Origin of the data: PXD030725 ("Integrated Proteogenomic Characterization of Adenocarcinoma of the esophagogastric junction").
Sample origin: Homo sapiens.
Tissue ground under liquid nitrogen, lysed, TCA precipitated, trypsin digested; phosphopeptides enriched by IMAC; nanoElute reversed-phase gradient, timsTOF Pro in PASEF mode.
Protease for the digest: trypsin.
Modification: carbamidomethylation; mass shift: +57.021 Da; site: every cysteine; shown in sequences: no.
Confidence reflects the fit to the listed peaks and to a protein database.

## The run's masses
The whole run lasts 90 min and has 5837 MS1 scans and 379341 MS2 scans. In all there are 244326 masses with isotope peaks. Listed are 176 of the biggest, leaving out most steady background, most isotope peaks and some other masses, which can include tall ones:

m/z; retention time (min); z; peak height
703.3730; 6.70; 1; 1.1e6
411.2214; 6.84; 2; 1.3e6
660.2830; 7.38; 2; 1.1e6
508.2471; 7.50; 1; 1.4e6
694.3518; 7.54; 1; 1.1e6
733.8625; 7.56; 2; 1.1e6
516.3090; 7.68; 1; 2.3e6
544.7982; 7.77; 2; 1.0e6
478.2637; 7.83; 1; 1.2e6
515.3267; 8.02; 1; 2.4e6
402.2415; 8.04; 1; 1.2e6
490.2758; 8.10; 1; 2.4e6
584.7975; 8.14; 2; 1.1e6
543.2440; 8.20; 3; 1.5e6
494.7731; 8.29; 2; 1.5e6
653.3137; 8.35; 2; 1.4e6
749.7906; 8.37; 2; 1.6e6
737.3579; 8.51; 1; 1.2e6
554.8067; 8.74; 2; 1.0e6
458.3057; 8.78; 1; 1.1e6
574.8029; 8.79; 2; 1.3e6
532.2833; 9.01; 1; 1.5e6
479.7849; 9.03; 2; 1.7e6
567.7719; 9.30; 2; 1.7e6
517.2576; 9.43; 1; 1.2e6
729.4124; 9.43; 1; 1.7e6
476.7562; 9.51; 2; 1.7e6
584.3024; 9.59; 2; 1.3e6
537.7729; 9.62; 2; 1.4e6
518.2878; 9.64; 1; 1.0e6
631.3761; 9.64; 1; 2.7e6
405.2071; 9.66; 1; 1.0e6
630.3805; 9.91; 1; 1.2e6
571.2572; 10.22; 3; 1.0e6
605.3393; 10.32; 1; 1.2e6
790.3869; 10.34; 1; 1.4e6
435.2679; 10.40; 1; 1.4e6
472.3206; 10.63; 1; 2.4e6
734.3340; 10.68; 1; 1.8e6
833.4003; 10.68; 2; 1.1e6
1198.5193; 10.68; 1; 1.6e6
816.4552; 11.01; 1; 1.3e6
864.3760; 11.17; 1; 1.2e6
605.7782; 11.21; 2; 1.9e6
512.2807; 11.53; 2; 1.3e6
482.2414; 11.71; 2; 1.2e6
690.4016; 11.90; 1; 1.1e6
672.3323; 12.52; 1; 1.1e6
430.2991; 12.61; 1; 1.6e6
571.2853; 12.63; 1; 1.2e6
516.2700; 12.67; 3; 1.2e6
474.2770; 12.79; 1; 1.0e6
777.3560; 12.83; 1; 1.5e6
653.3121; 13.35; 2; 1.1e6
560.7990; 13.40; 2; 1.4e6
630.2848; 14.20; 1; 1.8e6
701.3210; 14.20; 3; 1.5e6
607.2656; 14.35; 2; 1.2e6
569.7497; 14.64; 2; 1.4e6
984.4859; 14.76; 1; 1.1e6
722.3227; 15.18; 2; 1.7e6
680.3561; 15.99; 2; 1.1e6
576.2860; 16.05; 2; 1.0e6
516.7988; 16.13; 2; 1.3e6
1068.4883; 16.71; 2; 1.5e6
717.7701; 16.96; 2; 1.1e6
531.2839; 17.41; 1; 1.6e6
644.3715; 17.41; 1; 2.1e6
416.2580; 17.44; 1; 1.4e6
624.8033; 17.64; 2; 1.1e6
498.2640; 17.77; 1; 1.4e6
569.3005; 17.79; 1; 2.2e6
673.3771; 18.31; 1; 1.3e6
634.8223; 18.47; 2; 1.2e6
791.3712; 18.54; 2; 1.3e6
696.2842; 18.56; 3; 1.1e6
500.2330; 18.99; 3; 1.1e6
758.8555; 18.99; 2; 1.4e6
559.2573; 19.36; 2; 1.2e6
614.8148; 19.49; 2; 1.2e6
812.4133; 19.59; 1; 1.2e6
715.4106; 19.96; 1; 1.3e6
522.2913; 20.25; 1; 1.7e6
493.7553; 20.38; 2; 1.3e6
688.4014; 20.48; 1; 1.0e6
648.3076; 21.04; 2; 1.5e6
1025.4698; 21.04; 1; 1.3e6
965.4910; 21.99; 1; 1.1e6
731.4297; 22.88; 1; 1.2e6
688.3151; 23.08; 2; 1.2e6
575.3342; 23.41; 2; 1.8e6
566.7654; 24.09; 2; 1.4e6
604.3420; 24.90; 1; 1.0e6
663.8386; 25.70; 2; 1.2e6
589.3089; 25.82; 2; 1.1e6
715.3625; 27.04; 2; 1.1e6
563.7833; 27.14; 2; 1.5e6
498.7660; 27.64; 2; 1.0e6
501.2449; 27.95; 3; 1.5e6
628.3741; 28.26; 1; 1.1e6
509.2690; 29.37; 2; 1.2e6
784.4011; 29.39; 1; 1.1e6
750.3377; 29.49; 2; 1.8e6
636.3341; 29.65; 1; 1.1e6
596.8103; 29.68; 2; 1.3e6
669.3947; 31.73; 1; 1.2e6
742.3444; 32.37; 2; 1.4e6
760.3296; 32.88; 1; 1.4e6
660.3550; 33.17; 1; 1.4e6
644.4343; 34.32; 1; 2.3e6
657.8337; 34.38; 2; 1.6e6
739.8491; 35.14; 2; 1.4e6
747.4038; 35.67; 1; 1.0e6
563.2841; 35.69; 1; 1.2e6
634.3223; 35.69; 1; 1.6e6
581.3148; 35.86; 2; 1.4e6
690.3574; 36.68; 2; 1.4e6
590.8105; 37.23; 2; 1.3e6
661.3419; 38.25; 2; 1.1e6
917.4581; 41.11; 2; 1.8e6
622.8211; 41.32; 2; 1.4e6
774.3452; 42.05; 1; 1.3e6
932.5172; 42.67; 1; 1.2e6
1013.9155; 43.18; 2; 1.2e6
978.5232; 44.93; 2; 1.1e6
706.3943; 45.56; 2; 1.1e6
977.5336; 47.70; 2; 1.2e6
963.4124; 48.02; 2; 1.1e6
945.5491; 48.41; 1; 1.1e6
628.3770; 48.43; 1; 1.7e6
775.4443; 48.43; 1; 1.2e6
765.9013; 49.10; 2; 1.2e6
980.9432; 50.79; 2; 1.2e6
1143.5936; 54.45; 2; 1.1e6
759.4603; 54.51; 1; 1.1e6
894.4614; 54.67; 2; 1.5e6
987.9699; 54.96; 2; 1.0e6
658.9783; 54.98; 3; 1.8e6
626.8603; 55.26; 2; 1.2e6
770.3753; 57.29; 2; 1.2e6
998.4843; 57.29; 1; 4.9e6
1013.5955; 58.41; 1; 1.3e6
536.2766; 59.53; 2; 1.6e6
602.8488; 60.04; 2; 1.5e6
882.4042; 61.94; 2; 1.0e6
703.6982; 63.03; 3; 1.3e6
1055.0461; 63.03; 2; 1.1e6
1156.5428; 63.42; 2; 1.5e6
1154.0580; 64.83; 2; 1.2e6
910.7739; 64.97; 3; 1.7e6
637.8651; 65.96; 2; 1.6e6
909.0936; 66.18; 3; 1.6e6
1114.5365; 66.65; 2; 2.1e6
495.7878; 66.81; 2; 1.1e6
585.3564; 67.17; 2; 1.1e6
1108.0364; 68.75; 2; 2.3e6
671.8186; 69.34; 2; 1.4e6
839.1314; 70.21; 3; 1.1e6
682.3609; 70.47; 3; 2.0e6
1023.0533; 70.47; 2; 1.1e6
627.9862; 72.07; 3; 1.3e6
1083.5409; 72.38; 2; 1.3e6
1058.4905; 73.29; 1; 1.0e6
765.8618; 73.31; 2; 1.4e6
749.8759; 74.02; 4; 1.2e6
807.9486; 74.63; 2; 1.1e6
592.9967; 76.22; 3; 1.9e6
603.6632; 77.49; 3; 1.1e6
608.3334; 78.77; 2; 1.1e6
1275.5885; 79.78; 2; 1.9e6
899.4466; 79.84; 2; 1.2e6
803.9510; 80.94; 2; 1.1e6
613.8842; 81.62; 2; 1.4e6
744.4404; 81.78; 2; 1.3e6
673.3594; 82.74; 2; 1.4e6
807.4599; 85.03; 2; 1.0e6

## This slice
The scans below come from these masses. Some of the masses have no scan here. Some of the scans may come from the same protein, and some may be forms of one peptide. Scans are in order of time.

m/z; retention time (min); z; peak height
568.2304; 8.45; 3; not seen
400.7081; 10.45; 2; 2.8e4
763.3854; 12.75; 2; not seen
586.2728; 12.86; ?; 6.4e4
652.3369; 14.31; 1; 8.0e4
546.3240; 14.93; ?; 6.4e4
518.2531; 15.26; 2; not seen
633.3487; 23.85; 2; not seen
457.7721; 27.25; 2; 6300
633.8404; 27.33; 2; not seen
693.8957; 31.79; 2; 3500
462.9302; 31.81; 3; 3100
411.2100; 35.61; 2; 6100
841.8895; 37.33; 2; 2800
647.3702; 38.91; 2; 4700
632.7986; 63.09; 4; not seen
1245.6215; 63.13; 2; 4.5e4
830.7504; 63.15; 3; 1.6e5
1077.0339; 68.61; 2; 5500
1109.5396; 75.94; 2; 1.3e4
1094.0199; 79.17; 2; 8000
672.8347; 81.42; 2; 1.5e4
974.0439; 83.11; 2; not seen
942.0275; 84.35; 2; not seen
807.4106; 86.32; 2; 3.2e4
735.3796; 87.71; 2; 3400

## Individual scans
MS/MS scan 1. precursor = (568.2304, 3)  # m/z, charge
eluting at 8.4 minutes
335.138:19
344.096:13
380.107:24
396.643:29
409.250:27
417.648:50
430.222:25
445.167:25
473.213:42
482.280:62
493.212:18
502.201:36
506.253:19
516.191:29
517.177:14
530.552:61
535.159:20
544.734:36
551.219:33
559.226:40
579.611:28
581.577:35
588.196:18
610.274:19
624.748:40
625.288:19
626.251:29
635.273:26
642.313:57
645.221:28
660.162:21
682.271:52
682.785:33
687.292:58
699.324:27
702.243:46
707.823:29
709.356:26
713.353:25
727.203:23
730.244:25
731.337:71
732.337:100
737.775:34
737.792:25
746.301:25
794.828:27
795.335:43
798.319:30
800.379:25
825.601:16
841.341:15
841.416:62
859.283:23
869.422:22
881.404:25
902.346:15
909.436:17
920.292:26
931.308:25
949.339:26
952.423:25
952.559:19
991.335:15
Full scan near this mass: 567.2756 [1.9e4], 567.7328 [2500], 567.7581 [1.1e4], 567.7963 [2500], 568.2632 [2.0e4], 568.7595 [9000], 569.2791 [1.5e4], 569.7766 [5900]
Assigned peaks:
  482.28 y4
  642.31 y5 +C
  713.35 y6 +A
  841.42 y7 +Q
  544.73 y9^2+ +SC
  624.75 y10^2+ +C
  746.30 y12^2+ +EN
  794.83 y13^2+ +P
  702.24 b6
  625.29 y5-NH3
  737.79 y12-NH3^2+
  795.34 y13^2+ M+1
Sequences that fit: {"NPENCSCQACGLHR": "99%"}

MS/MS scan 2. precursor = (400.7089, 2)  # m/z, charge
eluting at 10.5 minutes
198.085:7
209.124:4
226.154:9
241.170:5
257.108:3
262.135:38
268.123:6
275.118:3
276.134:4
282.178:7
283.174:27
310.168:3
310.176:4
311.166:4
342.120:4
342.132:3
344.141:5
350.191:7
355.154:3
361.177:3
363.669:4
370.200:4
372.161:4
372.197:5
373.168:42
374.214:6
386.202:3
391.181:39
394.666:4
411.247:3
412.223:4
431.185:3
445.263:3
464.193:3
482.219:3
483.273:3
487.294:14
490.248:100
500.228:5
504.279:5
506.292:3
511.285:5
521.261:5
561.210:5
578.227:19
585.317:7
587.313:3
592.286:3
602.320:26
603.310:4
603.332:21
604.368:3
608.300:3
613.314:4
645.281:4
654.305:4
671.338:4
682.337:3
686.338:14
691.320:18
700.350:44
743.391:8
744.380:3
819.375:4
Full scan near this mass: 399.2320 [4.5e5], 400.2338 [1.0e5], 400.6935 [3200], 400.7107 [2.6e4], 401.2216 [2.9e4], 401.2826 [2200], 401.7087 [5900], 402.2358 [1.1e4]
Assigned peaks:
  262.14 y2 +DK
  391.18 y3 +E
  490.25 y4 +V
  603.33 y5 +I
  743.39 y7 +AS(-h2o)
  372.20 y7^2+
  198.09 b3 +GAS(-h2o)
  311.17 b4 +I
  654.31 b7 +VED
  373.17 y3-H2O
  585.32 y5-H2O
  521.26 b6-H2O
  283.17 a4
  282.18 internal S(-h2o)IV
  344.14 internal VED
Sequences that fit: {"GAS(-h2o)IVEDK": "85%"}

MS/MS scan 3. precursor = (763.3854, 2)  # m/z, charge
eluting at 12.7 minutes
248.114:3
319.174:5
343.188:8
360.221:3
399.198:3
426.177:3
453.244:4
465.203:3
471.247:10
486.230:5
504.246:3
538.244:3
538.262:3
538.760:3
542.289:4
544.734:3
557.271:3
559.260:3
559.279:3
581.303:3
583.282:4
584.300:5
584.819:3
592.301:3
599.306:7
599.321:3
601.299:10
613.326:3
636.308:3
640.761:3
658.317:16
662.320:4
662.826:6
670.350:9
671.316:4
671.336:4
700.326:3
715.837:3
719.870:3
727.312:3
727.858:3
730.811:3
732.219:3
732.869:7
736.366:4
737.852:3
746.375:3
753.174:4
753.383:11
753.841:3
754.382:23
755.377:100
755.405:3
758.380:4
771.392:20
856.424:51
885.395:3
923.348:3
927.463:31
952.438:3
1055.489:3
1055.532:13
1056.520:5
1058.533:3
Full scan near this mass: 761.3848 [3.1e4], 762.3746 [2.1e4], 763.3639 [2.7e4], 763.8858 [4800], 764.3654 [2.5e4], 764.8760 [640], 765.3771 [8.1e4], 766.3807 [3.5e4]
Assigned peaks:
  319.17 y3 +SGR
  504.25 y5 +AN
  601.30 y6 +P
  658.32 y7 +G
  755.38 y8 +P
  856.42 y9 +T
  927.46 y10 +A
  1055.53 y11 +Q
  592.30 y12^2+ +Q
  671.34 y14^2+ +GT
  727.86 y15^2+ +I
  599.32 b6
  670.35 b7 +A
  771.39 b8 +T
  583.28 y12-H2O^2+
  662.32 y14-H2O^2+
  662.83 y14-NH3^2+
  453.24 b5-H2O
  581.30 b6-H2O
  753.38 b8-H2O
  754.38 prec-H2O^2+
Sequences that fit: {"AIGTQQATPGPANSGR": "99%"}

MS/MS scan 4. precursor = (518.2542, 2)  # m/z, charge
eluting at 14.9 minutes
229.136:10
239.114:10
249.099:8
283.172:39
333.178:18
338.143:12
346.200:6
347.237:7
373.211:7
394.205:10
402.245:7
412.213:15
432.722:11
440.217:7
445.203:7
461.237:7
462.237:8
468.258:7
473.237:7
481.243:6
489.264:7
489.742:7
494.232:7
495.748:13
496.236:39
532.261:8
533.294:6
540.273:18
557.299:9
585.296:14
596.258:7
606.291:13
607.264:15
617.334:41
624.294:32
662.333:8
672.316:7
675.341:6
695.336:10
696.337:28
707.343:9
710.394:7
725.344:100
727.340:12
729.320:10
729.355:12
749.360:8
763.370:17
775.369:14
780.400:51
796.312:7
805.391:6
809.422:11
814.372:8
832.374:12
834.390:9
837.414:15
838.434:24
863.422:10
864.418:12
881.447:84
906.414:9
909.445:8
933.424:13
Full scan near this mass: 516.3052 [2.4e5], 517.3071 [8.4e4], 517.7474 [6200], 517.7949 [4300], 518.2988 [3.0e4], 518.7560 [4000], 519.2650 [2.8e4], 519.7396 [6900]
Assigned peaks:
  333.18 y3 +EGK
  496.24 y4 +Y
  624.29 y5 +Q
  725.34 y6 +T
  838.43 y7 +L
  461.24 y8^2+ +T(-h2o)
  489.74 y9^2+ +G
  412.21 b5
  540.27 b6 +Q
  832.37 b8 +YE
  606.29 y5-H2O
  607.26 y5-NH3
  707.34 y6-H2O
  481.24 y9-NH3^2+
  394.21 b5-H2O
  814.37 b8-H2O
Sequences that fit: {"GGT(-h2o)LTQYEGK": "90%"}

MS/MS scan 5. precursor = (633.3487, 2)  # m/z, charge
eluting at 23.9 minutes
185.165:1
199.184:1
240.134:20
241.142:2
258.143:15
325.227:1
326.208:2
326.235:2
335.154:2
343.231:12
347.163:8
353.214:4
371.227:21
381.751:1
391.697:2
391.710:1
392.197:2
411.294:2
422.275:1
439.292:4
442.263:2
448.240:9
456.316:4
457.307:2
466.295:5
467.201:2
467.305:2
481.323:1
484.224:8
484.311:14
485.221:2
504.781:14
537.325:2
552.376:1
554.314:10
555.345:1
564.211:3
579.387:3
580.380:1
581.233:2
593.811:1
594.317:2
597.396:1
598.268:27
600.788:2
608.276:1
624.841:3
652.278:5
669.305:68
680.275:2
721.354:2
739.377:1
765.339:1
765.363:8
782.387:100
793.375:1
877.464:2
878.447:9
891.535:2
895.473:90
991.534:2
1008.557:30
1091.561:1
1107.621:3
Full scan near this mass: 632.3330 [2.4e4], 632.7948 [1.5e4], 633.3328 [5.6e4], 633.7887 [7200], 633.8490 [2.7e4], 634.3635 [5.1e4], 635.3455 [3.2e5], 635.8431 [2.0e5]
Assigned peaks:
  347.16 y3 +GDR
  484.22 y4 +H
  598.27 y5 +N
  669.31 y6 +A
  335.15 y6^2+
  782.39 y7 +I
  391.70 y7^2+
  895.47 y8 +I
  448.24 y8^2+
  1008.56 y9 +I
  504.78 y9^2+
  1107.62 y10 +V
  554.31 y10^2+
  258.14 b3 +GTV
  371.23 b4 +I
  484.31 b5 +I
  597.40 b6 +I
  467.20 y4-NH3
  652.28 y6-NH3
  765.36 y7-NH3
  877.46 y8-H2O
  878.45 y8-NH3
  991.53 y9-NH3
  240.13 b3-H2O
  353.21 b4-H2O
  579.39 b6-H2O
  343.23 a4
  456.32 a5
  624.84 prec-NH3^2+
  411.29 internal IIIA
Sequences that fit: {"GTVIIIANHGDR": "99%"}

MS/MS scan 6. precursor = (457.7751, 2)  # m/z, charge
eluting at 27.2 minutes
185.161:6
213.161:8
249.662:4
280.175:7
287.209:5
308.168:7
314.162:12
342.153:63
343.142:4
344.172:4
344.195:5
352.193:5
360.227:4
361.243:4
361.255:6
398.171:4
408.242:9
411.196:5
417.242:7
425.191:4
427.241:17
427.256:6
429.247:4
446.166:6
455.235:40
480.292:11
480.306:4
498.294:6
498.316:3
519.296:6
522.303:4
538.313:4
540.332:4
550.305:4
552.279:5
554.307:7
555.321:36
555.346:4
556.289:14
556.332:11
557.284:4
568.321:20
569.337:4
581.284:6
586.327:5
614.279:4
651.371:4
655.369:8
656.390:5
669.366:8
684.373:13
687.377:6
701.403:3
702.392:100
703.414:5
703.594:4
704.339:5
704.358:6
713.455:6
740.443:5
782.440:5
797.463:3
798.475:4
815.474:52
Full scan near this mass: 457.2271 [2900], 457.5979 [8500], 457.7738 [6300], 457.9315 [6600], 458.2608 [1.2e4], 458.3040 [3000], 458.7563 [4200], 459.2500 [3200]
Assigned peaks:
  361.24 y3 +LTK
  498.29 y4 +H
  555.32 y5 +G
  702.39 y6 +F
  815.47 y7 +L
  408.24 y7^2+
  213.16 b2 +VL
  360.23 b3 +F
  417.24 b4 +G
  554.31 b5 +H
  480.29 y4-H2O
  684.37 y6-H2O
  797.46 y7-H2O
  308.17 internal GHL
  342.15 internal FGH
  352.19 internal HLT
  455.24 internal LFGH
Sequences that fit: {"VLFGHLTK": "95%"}

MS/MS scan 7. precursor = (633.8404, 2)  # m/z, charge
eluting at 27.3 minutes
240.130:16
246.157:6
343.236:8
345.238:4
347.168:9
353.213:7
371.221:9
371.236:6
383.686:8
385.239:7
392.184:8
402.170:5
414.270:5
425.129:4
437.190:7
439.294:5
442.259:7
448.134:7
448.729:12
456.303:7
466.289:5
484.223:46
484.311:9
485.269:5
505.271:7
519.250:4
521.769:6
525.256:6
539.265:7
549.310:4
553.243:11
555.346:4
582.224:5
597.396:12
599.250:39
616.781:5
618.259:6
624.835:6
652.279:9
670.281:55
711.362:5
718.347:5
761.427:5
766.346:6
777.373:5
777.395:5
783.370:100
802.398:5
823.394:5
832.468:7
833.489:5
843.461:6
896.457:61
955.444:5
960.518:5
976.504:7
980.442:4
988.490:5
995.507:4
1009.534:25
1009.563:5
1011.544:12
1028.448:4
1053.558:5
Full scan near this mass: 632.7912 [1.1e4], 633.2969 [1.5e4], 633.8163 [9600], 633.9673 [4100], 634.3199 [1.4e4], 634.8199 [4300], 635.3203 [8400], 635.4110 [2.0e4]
Compared with scan 5, this peptide measures about 0.98 Da heavier. Shared peaks include scan 5's b4, b5, b6, y3 and y4. Shifted by that mass, divided by the ion's charge: scan 5's y5 to 599.25, y6 to 670.28, y7 to 783.37, y7^2+ to 392.18, y8 to 896.46.
Assigned peaks:
  347.17 y3 +GDR
  484.22 y4 +H
  599.25 y5 +N(deam)
  670.28 y6 +A
  783.37 y7 +I
  392.18 y7^2+
  896.46 y8 +I
  448.73 y8^2+
  1009.53 y9 +I
  505.27 y9^2+
  371.24 b4
  484.31 b5 +I
  597.40 b6 +I
  582.22 y5-NH3
  652.28 y6-H2O
  766.35 y7-NH3
  240.13 b3-H2O
  353.21 b4-H2O
  960.52 b10-NH3
  624.84 prec-H2O^2+
Sequences that fit: {"GTVIIIAN(deam)HGDR": "99%"}

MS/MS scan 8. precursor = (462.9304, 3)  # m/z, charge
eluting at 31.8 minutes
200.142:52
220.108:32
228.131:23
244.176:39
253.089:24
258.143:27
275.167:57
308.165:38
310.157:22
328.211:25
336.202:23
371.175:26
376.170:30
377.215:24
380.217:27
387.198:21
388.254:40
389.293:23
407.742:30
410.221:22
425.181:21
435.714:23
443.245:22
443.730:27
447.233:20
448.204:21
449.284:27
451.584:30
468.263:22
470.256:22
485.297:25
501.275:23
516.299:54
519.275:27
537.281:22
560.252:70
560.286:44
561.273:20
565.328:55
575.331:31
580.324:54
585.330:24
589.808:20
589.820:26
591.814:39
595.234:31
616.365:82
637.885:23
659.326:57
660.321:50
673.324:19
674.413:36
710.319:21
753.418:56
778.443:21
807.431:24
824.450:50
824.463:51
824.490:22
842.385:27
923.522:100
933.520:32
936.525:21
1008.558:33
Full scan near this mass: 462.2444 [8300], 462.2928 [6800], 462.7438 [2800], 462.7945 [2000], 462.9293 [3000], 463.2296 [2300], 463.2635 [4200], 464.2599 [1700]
Assigned peaks:
  275.17 y2 +QK
  388.25 y3 +I
  616.37 y5 +DL
  753.42 y6 +H
  377.22 y6^2+
  824.46 y7 +A
  923.52 y8 +V
  580.32 y10^2+ +VH
  228.13 b2 +NL
  443.73 b8^2+
  258.14 y2-NH3
  807.43 y7-NH3
  447.23 b4-NH3
  200.14 a2
  336.20 internal VHV
  449.28 internal LVHV
  470.26 internal DLIQ
Sequences that fit: {"NLVHVAHDLIQK": "99%"}

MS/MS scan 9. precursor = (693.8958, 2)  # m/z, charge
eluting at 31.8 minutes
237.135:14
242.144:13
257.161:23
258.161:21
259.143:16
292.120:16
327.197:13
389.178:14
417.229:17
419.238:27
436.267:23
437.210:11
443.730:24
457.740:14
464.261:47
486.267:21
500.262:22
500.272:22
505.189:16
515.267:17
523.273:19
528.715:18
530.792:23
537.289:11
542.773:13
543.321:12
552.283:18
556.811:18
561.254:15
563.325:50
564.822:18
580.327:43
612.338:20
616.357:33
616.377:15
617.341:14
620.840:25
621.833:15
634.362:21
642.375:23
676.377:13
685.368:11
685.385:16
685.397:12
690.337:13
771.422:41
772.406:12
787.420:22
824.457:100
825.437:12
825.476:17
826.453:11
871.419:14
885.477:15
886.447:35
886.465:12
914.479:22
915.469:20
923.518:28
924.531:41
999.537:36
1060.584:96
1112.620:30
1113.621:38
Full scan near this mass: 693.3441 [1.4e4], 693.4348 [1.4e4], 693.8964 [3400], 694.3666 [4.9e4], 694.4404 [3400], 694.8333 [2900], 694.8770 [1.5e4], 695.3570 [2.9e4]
Same neutral mass as scan 8, in a different charge state and at about the same time. The peaks in common include that scan's b8^2+, y5, y7, y8 and y10^2+.
Assigned peaks:
  616.36 y5
  824.46 y7 +AH
  923.52 y8 +V
  1060.58 y9 +H
  530.79 y9^2+
  580.33 y10^2+ +V
  327.20 b3 +NLV
  464.26 b4 +H
  563.33 b5 +V
  634.36 b6 +A
  771.42 b7 +H
  886.45 b8 +D
  443.73 b8^2+
  999.54 b9 +L
  500.27 b9^2+
  1112.62 b10 +I
  556.81 b10^2+
  620.84 b11^2+ +Q
  257.16 y2-H2O
  617.34 b6-NH3
  612.34 b11-NH3^2+
  436.27 a4
  685.39 prec-NH3^2+
  237.14 internal VH
  437.21 internal AHDL
  1113.62 b10 M+1
Sequences that fit: {"NLVHVAHDLIQK": "99%"}

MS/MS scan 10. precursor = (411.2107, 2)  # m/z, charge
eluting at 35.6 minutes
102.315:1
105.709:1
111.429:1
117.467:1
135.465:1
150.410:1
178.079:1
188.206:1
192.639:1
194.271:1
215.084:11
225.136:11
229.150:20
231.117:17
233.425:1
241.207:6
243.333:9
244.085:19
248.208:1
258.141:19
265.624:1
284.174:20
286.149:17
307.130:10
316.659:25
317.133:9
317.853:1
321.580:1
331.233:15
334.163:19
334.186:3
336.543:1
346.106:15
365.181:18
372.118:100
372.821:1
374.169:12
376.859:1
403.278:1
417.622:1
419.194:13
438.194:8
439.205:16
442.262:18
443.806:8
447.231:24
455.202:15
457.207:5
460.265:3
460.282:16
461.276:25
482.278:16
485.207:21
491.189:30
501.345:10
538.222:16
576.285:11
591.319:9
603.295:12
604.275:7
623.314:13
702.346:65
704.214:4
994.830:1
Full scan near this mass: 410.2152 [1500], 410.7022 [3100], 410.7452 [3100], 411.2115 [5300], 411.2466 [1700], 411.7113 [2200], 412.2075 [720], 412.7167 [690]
Assigned peaks:
  331.23 y3 +LAK
  460.28 y4 +E
  591.32 y5 +M
  231.12 b2 +FT(-h2o)
  491.19 b4 +ME
  604.28 b5 +L
  442.26 y4-H2O
  334.16 a3
  576.29 a5
Sequences that fit: {"FT(-h2o)MELAK": "90%"}

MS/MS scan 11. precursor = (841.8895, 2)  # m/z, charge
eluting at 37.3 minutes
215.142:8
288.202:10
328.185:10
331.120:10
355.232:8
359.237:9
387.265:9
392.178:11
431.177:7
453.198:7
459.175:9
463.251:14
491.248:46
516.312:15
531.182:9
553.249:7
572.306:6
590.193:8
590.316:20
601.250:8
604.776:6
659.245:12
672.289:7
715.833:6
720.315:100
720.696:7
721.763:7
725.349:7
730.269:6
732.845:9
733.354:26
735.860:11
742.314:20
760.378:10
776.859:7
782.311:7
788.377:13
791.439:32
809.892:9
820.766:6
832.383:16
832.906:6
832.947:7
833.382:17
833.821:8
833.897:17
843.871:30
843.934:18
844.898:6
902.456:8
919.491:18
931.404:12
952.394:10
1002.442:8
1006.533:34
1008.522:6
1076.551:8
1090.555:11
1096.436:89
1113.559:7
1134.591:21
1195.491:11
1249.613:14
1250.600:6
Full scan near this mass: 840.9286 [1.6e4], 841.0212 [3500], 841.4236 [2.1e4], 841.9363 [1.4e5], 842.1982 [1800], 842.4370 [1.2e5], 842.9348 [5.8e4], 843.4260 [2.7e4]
Assigned peaks:
  288.20 y2 +IR
  387.27 y3 +V
  516.31 y4 +E
  791.44 y6 +FQ
  919.49 y7 +Q
  1006.53 y8 +S
  1134.59 y10 +GA
  1249.61 y11 +D
  732.85 y13^2+ +SQ
  902.46 y7-NH3
  531.18 b5-H2O
  659.25 b7-H2O
  809.89 prec-CH4SO^2+
  833.38 prec-NH3^2+
Sequences that fit: {"AM(ox)SQDGASQFQEVIR": "99%"}

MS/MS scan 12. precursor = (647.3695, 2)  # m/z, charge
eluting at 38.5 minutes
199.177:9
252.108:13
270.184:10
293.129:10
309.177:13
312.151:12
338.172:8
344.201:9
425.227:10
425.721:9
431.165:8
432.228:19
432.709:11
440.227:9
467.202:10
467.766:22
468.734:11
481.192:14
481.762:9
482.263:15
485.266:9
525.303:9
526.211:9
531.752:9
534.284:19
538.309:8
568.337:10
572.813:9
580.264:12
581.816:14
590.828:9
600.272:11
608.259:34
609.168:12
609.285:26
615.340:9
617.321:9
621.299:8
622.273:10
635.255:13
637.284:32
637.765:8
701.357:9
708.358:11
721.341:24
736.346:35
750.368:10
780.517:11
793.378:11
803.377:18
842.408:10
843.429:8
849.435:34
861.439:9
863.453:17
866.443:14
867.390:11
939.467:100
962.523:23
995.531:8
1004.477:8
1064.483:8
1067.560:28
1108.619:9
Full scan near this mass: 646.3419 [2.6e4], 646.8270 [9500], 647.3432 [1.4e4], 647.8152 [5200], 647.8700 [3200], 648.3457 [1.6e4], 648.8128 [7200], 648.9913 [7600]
Assigned peaks:
  568.34 y5
  842.41 y7 +CN
  939.47 y8 +P
  1067.56 y9 +K
  534.28 y9^2+
  590.83 y10^2+ +I
  863.45 b7
  432.23 b7^2+
  962.52 b8 +V
  481.76 b8^2+
  538.31 b9^2+ +L
  581.82 b10^2+ +S
  572.81 b10-H2O^2+
  199.18 a2
  608.26 internal PCNHV
  721.34 internal PCNHVL
Sequences that fit: {"IIKPCNHVLSL": "99%"}

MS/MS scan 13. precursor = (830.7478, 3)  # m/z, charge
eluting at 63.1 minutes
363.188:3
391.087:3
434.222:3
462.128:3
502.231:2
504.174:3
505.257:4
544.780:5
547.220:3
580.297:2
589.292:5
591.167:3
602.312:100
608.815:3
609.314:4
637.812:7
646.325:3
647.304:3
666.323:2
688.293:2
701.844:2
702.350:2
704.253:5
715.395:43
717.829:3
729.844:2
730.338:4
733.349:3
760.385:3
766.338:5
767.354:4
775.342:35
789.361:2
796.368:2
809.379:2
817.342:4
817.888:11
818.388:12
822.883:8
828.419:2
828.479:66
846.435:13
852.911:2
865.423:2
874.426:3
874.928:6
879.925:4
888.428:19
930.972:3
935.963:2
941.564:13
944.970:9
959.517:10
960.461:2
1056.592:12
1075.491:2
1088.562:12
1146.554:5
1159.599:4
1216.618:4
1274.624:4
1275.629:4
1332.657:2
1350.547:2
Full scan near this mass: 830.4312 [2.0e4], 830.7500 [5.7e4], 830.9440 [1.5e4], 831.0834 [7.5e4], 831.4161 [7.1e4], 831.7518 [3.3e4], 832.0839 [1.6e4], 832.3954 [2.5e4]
Assigned peaks:
  363.19 y3 +SEK
  434.22 y4 +A
  505.26 y5 +A
  602.31 y6 +P
  715.40 y7 +I
  828.48 y8 +L
  941.56 y9 +I
  1056.59 y10 +D
  1216.62 y11 +C
  608.82 y11^2+
  666.32 y12^2+ +D
  701.84 y13^2+ +A
  589.29 b5
  646.33 b6 +G
  733.35 b7 +S
  846.44 b8 +I
  959.52 b9 +L
  1088.56 b10 +E
  544.78 b10^2+
  1159.60 b11 +A
  580.30 b11^2+
  1274.62 b12 +D
  637.81 b12^2+
  717.83 b13^2+ +C
  775.34 b14^2+ +D
  888.43 b16^2+ +IL
  944.97 b17^2+ +I
  828.42 b8-H2O
  766.34 b14-H2O^2+
  822.88 b15-H2O^2+
  879.93 b16-NH3^2+
  935.96 b17-H2O^2+
  391.09 internal DCD
  462.13 internal ADCD
  502.23 internal CDIL
  504.17 internal DCDI
  647.30 internal PYEGSI
  609.31 y11^2+ M+1
  702.35 y13^2+ M+1
  1275.63 b12 M+1
Sequences that fit: {"AKPYEGSILEADCDILIPAASEK": "99%"}

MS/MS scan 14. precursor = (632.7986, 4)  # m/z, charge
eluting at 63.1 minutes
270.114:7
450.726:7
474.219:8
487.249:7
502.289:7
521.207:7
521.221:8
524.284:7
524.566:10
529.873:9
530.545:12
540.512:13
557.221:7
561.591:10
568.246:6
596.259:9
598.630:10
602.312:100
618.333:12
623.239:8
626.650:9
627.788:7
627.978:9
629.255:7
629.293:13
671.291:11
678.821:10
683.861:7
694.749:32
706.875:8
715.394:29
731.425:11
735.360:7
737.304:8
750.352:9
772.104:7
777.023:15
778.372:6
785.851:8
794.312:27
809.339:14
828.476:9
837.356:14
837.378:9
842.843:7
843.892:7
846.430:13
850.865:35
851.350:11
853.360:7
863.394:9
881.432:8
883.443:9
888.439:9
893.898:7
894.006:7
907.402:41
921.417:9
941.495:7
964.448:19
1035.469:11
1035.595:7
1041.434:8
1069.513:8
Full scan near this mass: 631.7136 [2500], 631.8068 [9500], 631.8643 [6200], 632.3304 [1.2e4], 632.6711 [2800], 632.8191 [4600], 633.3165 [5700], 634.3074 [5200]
Assigned peaks:
  602.31 y6
  715.39 y7 +I
  828.48 y8 +L
  627.79 y11^2+ +CD(ca)I
  846.43 b8
  794.31 b14^2+
  850.87 b15^2+ +I
  907.40 b16^2+ +L
  487.25 y5-H2O
  629.29 b6-NH3
  941.50 b9-H2O
Sequences that fit: {"AKPYEGSILEADCDILIPAASEK, carrying a calcium ion in place of two protons (+37.947 Da) at an undetermined site": "40%"}

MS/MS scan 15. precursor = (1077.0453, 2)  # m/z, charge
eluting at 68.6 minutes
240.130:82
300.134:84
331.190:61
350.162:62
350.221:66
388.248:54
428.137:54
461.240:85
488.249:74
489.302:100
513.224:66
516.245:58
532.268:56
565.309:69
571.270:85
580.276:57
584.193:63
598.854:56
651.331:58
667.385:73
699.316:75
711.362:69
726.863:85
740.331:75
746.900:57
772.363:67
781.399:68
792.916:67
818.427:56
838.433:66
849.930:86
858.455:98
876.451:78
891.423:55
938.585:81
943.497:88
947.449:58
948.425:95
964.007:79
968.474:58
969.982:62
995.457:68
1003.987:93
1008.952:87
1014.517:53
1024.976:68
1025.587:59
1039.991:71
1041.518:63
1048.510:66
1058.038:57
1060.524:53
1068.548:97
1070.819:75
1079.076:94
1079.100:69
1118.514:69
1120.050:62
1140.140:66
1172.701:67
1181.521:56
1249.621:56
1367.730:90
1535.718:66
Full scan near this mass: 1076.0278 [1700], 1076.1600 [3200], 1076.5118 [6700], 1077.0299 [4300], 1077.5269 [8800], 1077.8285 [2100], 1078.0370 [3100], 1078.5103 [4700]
Assigned peaks:
  388.25 y4
  489.30 y5 +T
  1367.73 y12
  571.27 b5
  947.45 b17^2+
  1003.99 b18^2+ +L
Sequences that fit: {"LNLDDSQWEDIHVVTGALK": "90%"}

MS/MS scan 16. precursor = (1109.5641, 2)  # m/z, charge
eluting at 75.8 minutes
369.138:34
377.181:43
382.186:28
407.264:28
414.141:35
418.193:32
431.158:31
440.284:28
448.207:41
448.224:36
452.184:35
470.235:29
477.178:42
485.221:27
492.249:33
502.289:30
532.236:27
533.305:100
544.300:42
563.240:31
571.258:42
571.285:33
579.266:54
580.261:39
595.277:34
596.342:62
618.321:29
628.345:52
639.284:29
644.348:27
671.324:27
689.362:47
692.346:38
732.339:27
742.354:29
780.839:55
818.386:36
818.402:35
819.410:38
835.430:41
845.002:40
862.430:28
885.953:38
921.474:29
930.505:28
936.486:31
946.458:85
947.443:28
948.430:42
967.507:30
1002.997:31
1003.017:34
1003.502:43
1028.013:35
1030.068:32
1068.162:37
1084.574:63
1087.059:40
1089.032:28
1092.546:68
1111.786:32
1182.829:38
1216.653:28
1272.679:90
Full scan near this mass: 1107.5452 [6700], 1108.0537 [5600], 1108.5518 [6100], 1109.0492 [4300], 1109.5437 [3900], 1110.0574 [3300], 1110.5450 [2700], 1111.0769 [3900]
Assigned peaks: no assignments
Sequences that fit: unidentified

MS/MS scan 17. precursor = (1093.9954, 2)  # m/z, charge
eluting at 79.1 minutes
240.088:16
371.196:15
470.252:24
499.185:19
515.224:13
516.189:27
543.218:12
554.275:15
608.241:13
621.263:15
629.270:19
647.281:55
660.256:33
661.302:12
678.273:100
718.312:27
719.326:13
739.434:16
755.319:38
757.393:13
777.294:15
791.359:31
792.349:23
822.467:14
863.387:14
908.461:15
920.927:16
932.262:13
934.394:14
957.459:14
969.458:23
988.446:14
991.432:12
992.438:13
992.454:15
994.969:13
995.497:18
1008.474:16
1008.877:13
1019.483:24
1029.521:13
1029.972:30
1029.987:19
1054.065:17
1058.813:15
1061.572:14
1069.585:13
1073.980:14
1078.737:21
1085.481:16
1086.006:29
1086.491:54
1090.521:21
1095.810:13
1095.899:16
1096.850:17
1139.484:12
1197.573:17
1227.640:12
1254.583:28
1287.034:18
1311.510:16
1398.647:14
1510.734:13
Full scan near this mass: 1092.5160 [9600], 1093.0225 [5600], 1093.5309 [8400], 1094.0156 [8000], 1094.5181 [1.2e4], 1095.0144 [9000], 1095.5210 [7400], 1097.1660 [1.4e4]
Assigned peaks:
  661.30 y5
  1019.48 y9
  1090.52 y10 +A
  647.28 b5
  718.31 b6 +A
  934.39 b8 +DT
  516.19 b4-H2O
  629.27 b5-H2O
  1085.48 prec-NH3^2+
Sequences that fit: {"EMSWIADTYASTIGHYDIN": "80%"}

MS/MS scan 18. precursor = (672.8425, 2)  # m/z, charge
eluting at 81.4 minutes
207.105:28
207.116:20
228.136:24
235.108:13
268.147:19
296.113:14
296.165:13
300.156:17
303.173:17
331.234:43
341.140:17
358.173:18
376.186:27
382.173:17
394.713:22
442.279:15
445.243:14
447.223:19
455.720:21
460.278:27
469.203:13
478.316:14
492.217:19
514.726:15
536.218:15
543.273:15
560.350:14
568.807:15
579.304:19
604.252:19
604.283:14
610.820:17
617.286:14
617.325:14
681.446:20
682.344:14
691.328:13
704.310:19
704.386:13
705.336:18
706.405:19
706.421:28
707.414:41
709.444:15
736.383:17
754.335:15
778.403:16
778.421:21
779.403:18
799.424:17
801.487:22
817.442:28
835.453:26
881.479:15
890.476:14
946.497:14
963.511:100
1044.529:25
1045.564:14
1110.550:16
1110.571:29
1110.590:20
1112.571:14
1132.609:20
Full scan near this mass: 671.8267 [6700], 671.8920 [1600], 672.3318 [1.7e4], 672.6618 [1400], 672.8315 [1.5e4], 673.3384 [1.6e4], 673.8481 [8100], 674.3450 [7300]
Assigned peaks:
  331.23 y3 +AIK
  460.28 y4 +E
  706.42 y6 +FV
  963.51 y8 +EQ
  1110.59 y9 +F
  235.11 b2 +SF
  382.17 b3 +F
  817.44 y7-NH3
  946.50 y8-NH3
  207.12 a2
  300.16 internal VEA
  376.19 internal FVE
  447.22 internal FVEA
Sequences that fit: {"SFFEQFVEAIK": "98%"}

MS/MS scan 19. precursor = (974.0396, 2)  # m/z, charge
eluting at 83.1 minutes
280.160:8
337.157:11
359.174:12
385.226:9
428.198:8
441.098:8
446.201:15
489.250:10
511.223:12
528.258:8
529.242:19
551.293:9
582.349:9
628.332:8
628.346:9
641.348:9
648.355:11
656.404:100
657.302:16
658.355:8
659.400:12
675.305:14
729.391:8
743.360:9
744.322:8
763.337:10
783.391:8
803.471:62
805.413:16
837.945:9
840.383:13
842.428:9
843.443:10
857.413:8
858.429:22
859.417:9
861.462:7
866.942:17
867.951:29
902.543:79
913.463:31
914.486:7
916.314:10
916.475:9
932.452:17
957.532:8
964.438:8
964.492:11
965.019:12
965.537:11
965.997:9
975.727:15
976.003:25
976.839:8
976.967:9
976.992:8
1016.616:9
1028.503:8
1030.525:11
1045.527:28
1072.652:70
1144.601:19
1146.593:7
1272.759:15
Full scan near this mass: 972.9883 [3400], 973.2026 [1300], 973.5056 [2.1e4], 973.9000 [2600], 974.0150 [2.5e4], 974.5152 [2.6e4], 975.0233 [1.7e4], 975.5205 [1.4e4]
Assigned peaks:
  656.40 y6
  803.47 y7 +F
  902.54 y8 +V
  1072.65 y10 +GI
  1272.76 y12 +SL
  359.17 b3 +NLM
  446.20 b4 +S
  675.31 b6 +TQ
  932.45 b9 +SLG
  1045.53 b10 +I
  1144.60 b11 +V
  582.35 y5-NH3
  428.20 b4-H2O
  529.24 b5-H2O
  657.30 b6-H2O
  744.32 b7-H2O
  857.41 b8-H2O
  1028.50 b10-NH3
  965.02 prec-H2O^2+
  965.54 prec-NH3^2+
Sequences that fit: {"NLMSTQSLGIVFGPTLLR": "90%"}
Probably mixed in: VNPTVFFDIAVDGEPLGR/2 at m/z 973.50, with b6 658.36, y7 743.36, y8 842.43, y9 913.46

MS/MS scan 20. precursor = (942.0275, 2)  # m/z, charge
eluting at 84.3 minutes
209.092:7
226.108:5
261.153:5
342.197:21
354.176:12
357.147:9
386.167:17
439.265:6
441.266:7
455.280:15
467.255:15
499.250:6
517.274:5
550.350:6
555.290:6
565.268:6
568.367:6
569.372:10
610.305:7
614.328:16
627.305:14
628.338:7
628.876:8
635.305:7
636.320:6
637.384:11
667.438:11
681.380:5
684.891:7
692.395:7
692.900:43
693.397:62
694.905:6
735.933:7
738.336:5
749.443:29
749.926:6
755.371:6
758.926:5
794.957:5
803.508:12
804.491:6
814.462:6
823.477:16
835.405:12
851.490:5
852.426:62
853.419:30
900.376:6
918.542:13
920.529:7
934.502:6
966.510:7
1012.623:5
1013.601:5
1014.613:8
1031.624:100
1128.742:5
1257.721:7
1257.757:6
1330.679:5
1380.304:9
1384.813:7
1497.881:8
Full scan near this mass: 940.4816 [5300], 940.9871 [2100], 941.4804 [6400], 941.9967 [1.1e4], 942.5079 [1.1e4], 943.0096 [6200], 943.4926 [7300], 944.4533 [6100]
Assigned peaks:
  386.17 y3 +FGY
  499.25 y4 +L
  627.31 y5 +Q
  755.37 y6 +Q
  852.43 y7 +P
  342.20 b3 +EVL
  455.28 b4 +L
  568.37 b5 +L
  667.44 b6 +V
  804.49 b7 +H
  918.54 b8 +N
  1031.62 b9 +L
  628.88 b11^2+ +PQ
  1384.81 b12 +Q
  692.90 b12^2+
  1497.88 b13 +L
  749.44 b13^2+
  851.49 b15^2+ +FG
  738.34 y6-NH3
  835.41 y7-NH3
  550.35 b5-H2O
  1013.60 b9-H2O
  1014.61 b9-NH3
  814.46 b14-NH3^2+
  354.18 internal PQQ
  517.27 internal QQLF
  614.33 internal PQQLF
  693.40 b12^2+ M+1
Sequences that fit: {"EVLLLVHNLPQQLFGY": "99%"}

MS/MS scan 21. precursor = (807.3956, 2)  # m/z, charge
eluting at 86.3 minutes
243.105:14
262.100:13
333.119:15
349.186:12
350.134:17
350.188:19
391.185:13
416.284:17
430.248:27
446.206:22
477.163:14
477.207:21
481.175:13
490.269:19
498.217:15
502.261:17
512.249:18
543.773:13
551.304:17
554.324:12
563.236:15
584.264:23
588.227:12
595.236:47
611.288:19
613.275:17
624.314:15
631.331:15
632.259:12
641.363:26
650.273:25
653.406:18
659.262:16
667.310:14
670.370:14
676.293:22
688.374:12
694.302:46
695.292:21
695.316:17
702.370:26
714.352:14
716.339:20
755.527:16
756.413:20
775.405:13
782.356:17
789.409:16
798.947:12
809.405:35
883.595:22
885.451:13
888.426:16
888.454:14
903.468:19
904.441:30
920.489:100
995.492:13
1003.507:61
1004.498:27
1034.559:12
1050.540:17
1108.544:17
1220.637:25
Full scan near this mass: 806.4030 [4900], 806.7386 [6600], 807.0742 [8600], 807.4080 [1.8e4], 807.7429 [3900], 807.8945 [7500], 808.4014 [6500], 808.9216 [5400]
Assigned peaks:
  611.29 y5
  920.49 y8 +PLV
  595.24 b5
  694.30 b6 +V
  904.44 b8 +PL
  1003.51 b9 +V
  350.13 y3-NH3
  481.18 y4-NH3
  903.47 y8-NH3
  676.29 b6-H2O
  333.12 internal MNS
  446.21 internal LMNS
Sequences that fit: {"TYNTDVPLVLMNSF": "85%"}

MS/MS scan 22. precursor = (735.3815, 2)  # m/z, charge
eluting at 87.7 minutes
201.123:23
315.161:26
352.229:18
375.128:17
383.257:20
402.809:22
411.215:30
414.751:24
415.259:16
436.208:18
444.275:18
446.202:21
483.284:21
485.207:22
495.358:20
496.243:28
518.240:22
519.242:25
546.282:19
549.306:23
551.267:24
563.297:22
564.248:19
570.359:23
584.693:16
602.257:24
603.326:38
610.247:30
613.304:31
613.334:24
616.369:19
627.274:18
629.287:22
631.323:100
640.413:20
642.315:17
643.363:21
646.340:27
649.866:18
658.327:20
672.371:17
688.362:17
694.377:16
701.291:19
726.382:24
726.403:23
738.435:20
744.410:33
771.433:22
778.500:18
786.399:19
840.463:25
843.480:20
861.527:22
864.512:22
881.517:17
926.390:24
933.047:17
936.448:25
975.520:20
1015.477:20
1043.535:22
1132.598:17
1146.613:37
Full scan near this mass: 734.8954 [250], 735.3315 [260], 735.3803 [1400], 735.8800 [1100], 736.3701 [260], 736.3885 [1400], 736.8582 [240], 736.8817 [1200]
Assigned peaks:
  496.24 y4
  627.27 y5 +M
  518.24 b5
  631.32 b6 +L
  744.41 b7 +L
  843.48 b8 +V
  610.25 y5-NH3
  613.30 b6-H2O
  726.40 b7-H2O
  1043.54 b10-H2O
  726.38 prec-H2O^2+
  315.16 internal SNL
  446.20 internal MSNL
Sequences that fit: {"TTSDLLLVMSNLY": "80%"}

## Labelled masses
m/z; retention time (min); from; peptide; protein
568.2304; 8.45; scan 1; NPENCSCQACGLHR; CCDC82
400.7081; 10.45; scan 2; GAS(-h2o)IVEDK; GLUD1 (or a close relative)
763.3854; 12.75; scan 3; AIGTQQATPGPANSGR; CEACAM1
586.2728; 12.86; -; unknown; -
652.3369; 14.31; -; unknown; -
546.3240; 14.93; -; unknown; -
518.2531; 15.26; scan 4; GGT(-h2o)LTQYEGK; UGP2
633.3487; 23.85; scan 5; GTVIIIANHGDR; UGP2
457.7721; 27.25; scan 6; VLFGHLTK; ARHGAP15
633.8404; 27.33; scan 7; GTVIIIAN(deam)HGDR; UGP2
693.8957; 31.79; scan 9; NLVHVAHDLIQK; FAM118B
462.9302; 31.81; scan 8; NLVHVAHDLIQK; FAM118B
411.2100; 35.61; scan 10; FT(-h2o)MELAK; GLUD1 (or a close relative)
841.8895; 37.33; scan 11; AM(ox)SQDGASQFQEVIR; UGP2
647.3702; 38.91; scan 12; IIKPCNHVLSL; GLUD1 (or a close relative)
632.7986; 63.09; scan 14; AKPYEGSILEADCDILIPAASEK and a calcium ion in place of two protons (+37.947 Da), position not fixed by the fragments (only a guess); GLUD1, if the peptide is right
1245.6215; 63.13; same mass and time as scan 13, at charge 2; AKPYEGSILEADCDILIPAASEK; GLUD1
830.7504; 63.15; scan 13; AKPYEGSILEADCDILIPAASEK; GLUD1
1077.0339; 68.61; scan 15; LNLDDSQWEDIHVVTGALK; ARHGAP15
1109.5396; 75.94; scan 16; unknown; -
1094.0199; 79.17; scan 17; EMSWIADTYASTIGHYDIN (uncertain); GLUD1 (or a close relative), if the peptide is right
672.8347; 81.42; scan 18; SFFEQFVEAIK; ARHGAP15
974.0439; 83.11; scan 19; NLMSTQSLGIVFGPTLLR; ARHGAP15
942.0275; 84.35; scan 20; EVLLLVHNLPQQLFGY; CEACAM1
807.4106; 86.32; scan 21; TYNTDVPLVLMNSF; UGP2
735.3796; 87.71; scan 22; TTSDLLLVMSNLY (uncertain); UGP2, if the peptide is right

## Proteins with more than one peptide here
- Scans 2, 10, 12 and 13: 4 peptides of Glutamate dehydrogenase 1, mitochondrial (GLUD1, P00367). These scans cover residues 77-84, 108-118, 205-211 and 364-386 of its 558 residues. 3 of the peptides could also come from a close relative. Scans 14 and 17 may belong here too.
- Scans 3 and 20: 2 peptides of Cell adhesion molecule CEACAM1 (CEACAM1, P13688). These scans cover residues 50-65 and 83-98 of its 526 residues.
- Scans 4, 5, 7, 11 and 21: 4 peptides of UTP--glucose-1-phosphate uridylyltransferase (UGP2, Q16851). These scans cover residues 11-25, 152-165, 292-301 and 474-485 of its 508 residues. Scan 22 may belong here too.
- Scans 6, 15, 18 and 19: 4 peptides of Rho GTPase-activating protein 15 (ARHGAP15, Q53QZ3). These scans cover residues 338-356, 370-380, 408-415 and 423-440 of its 475 residues.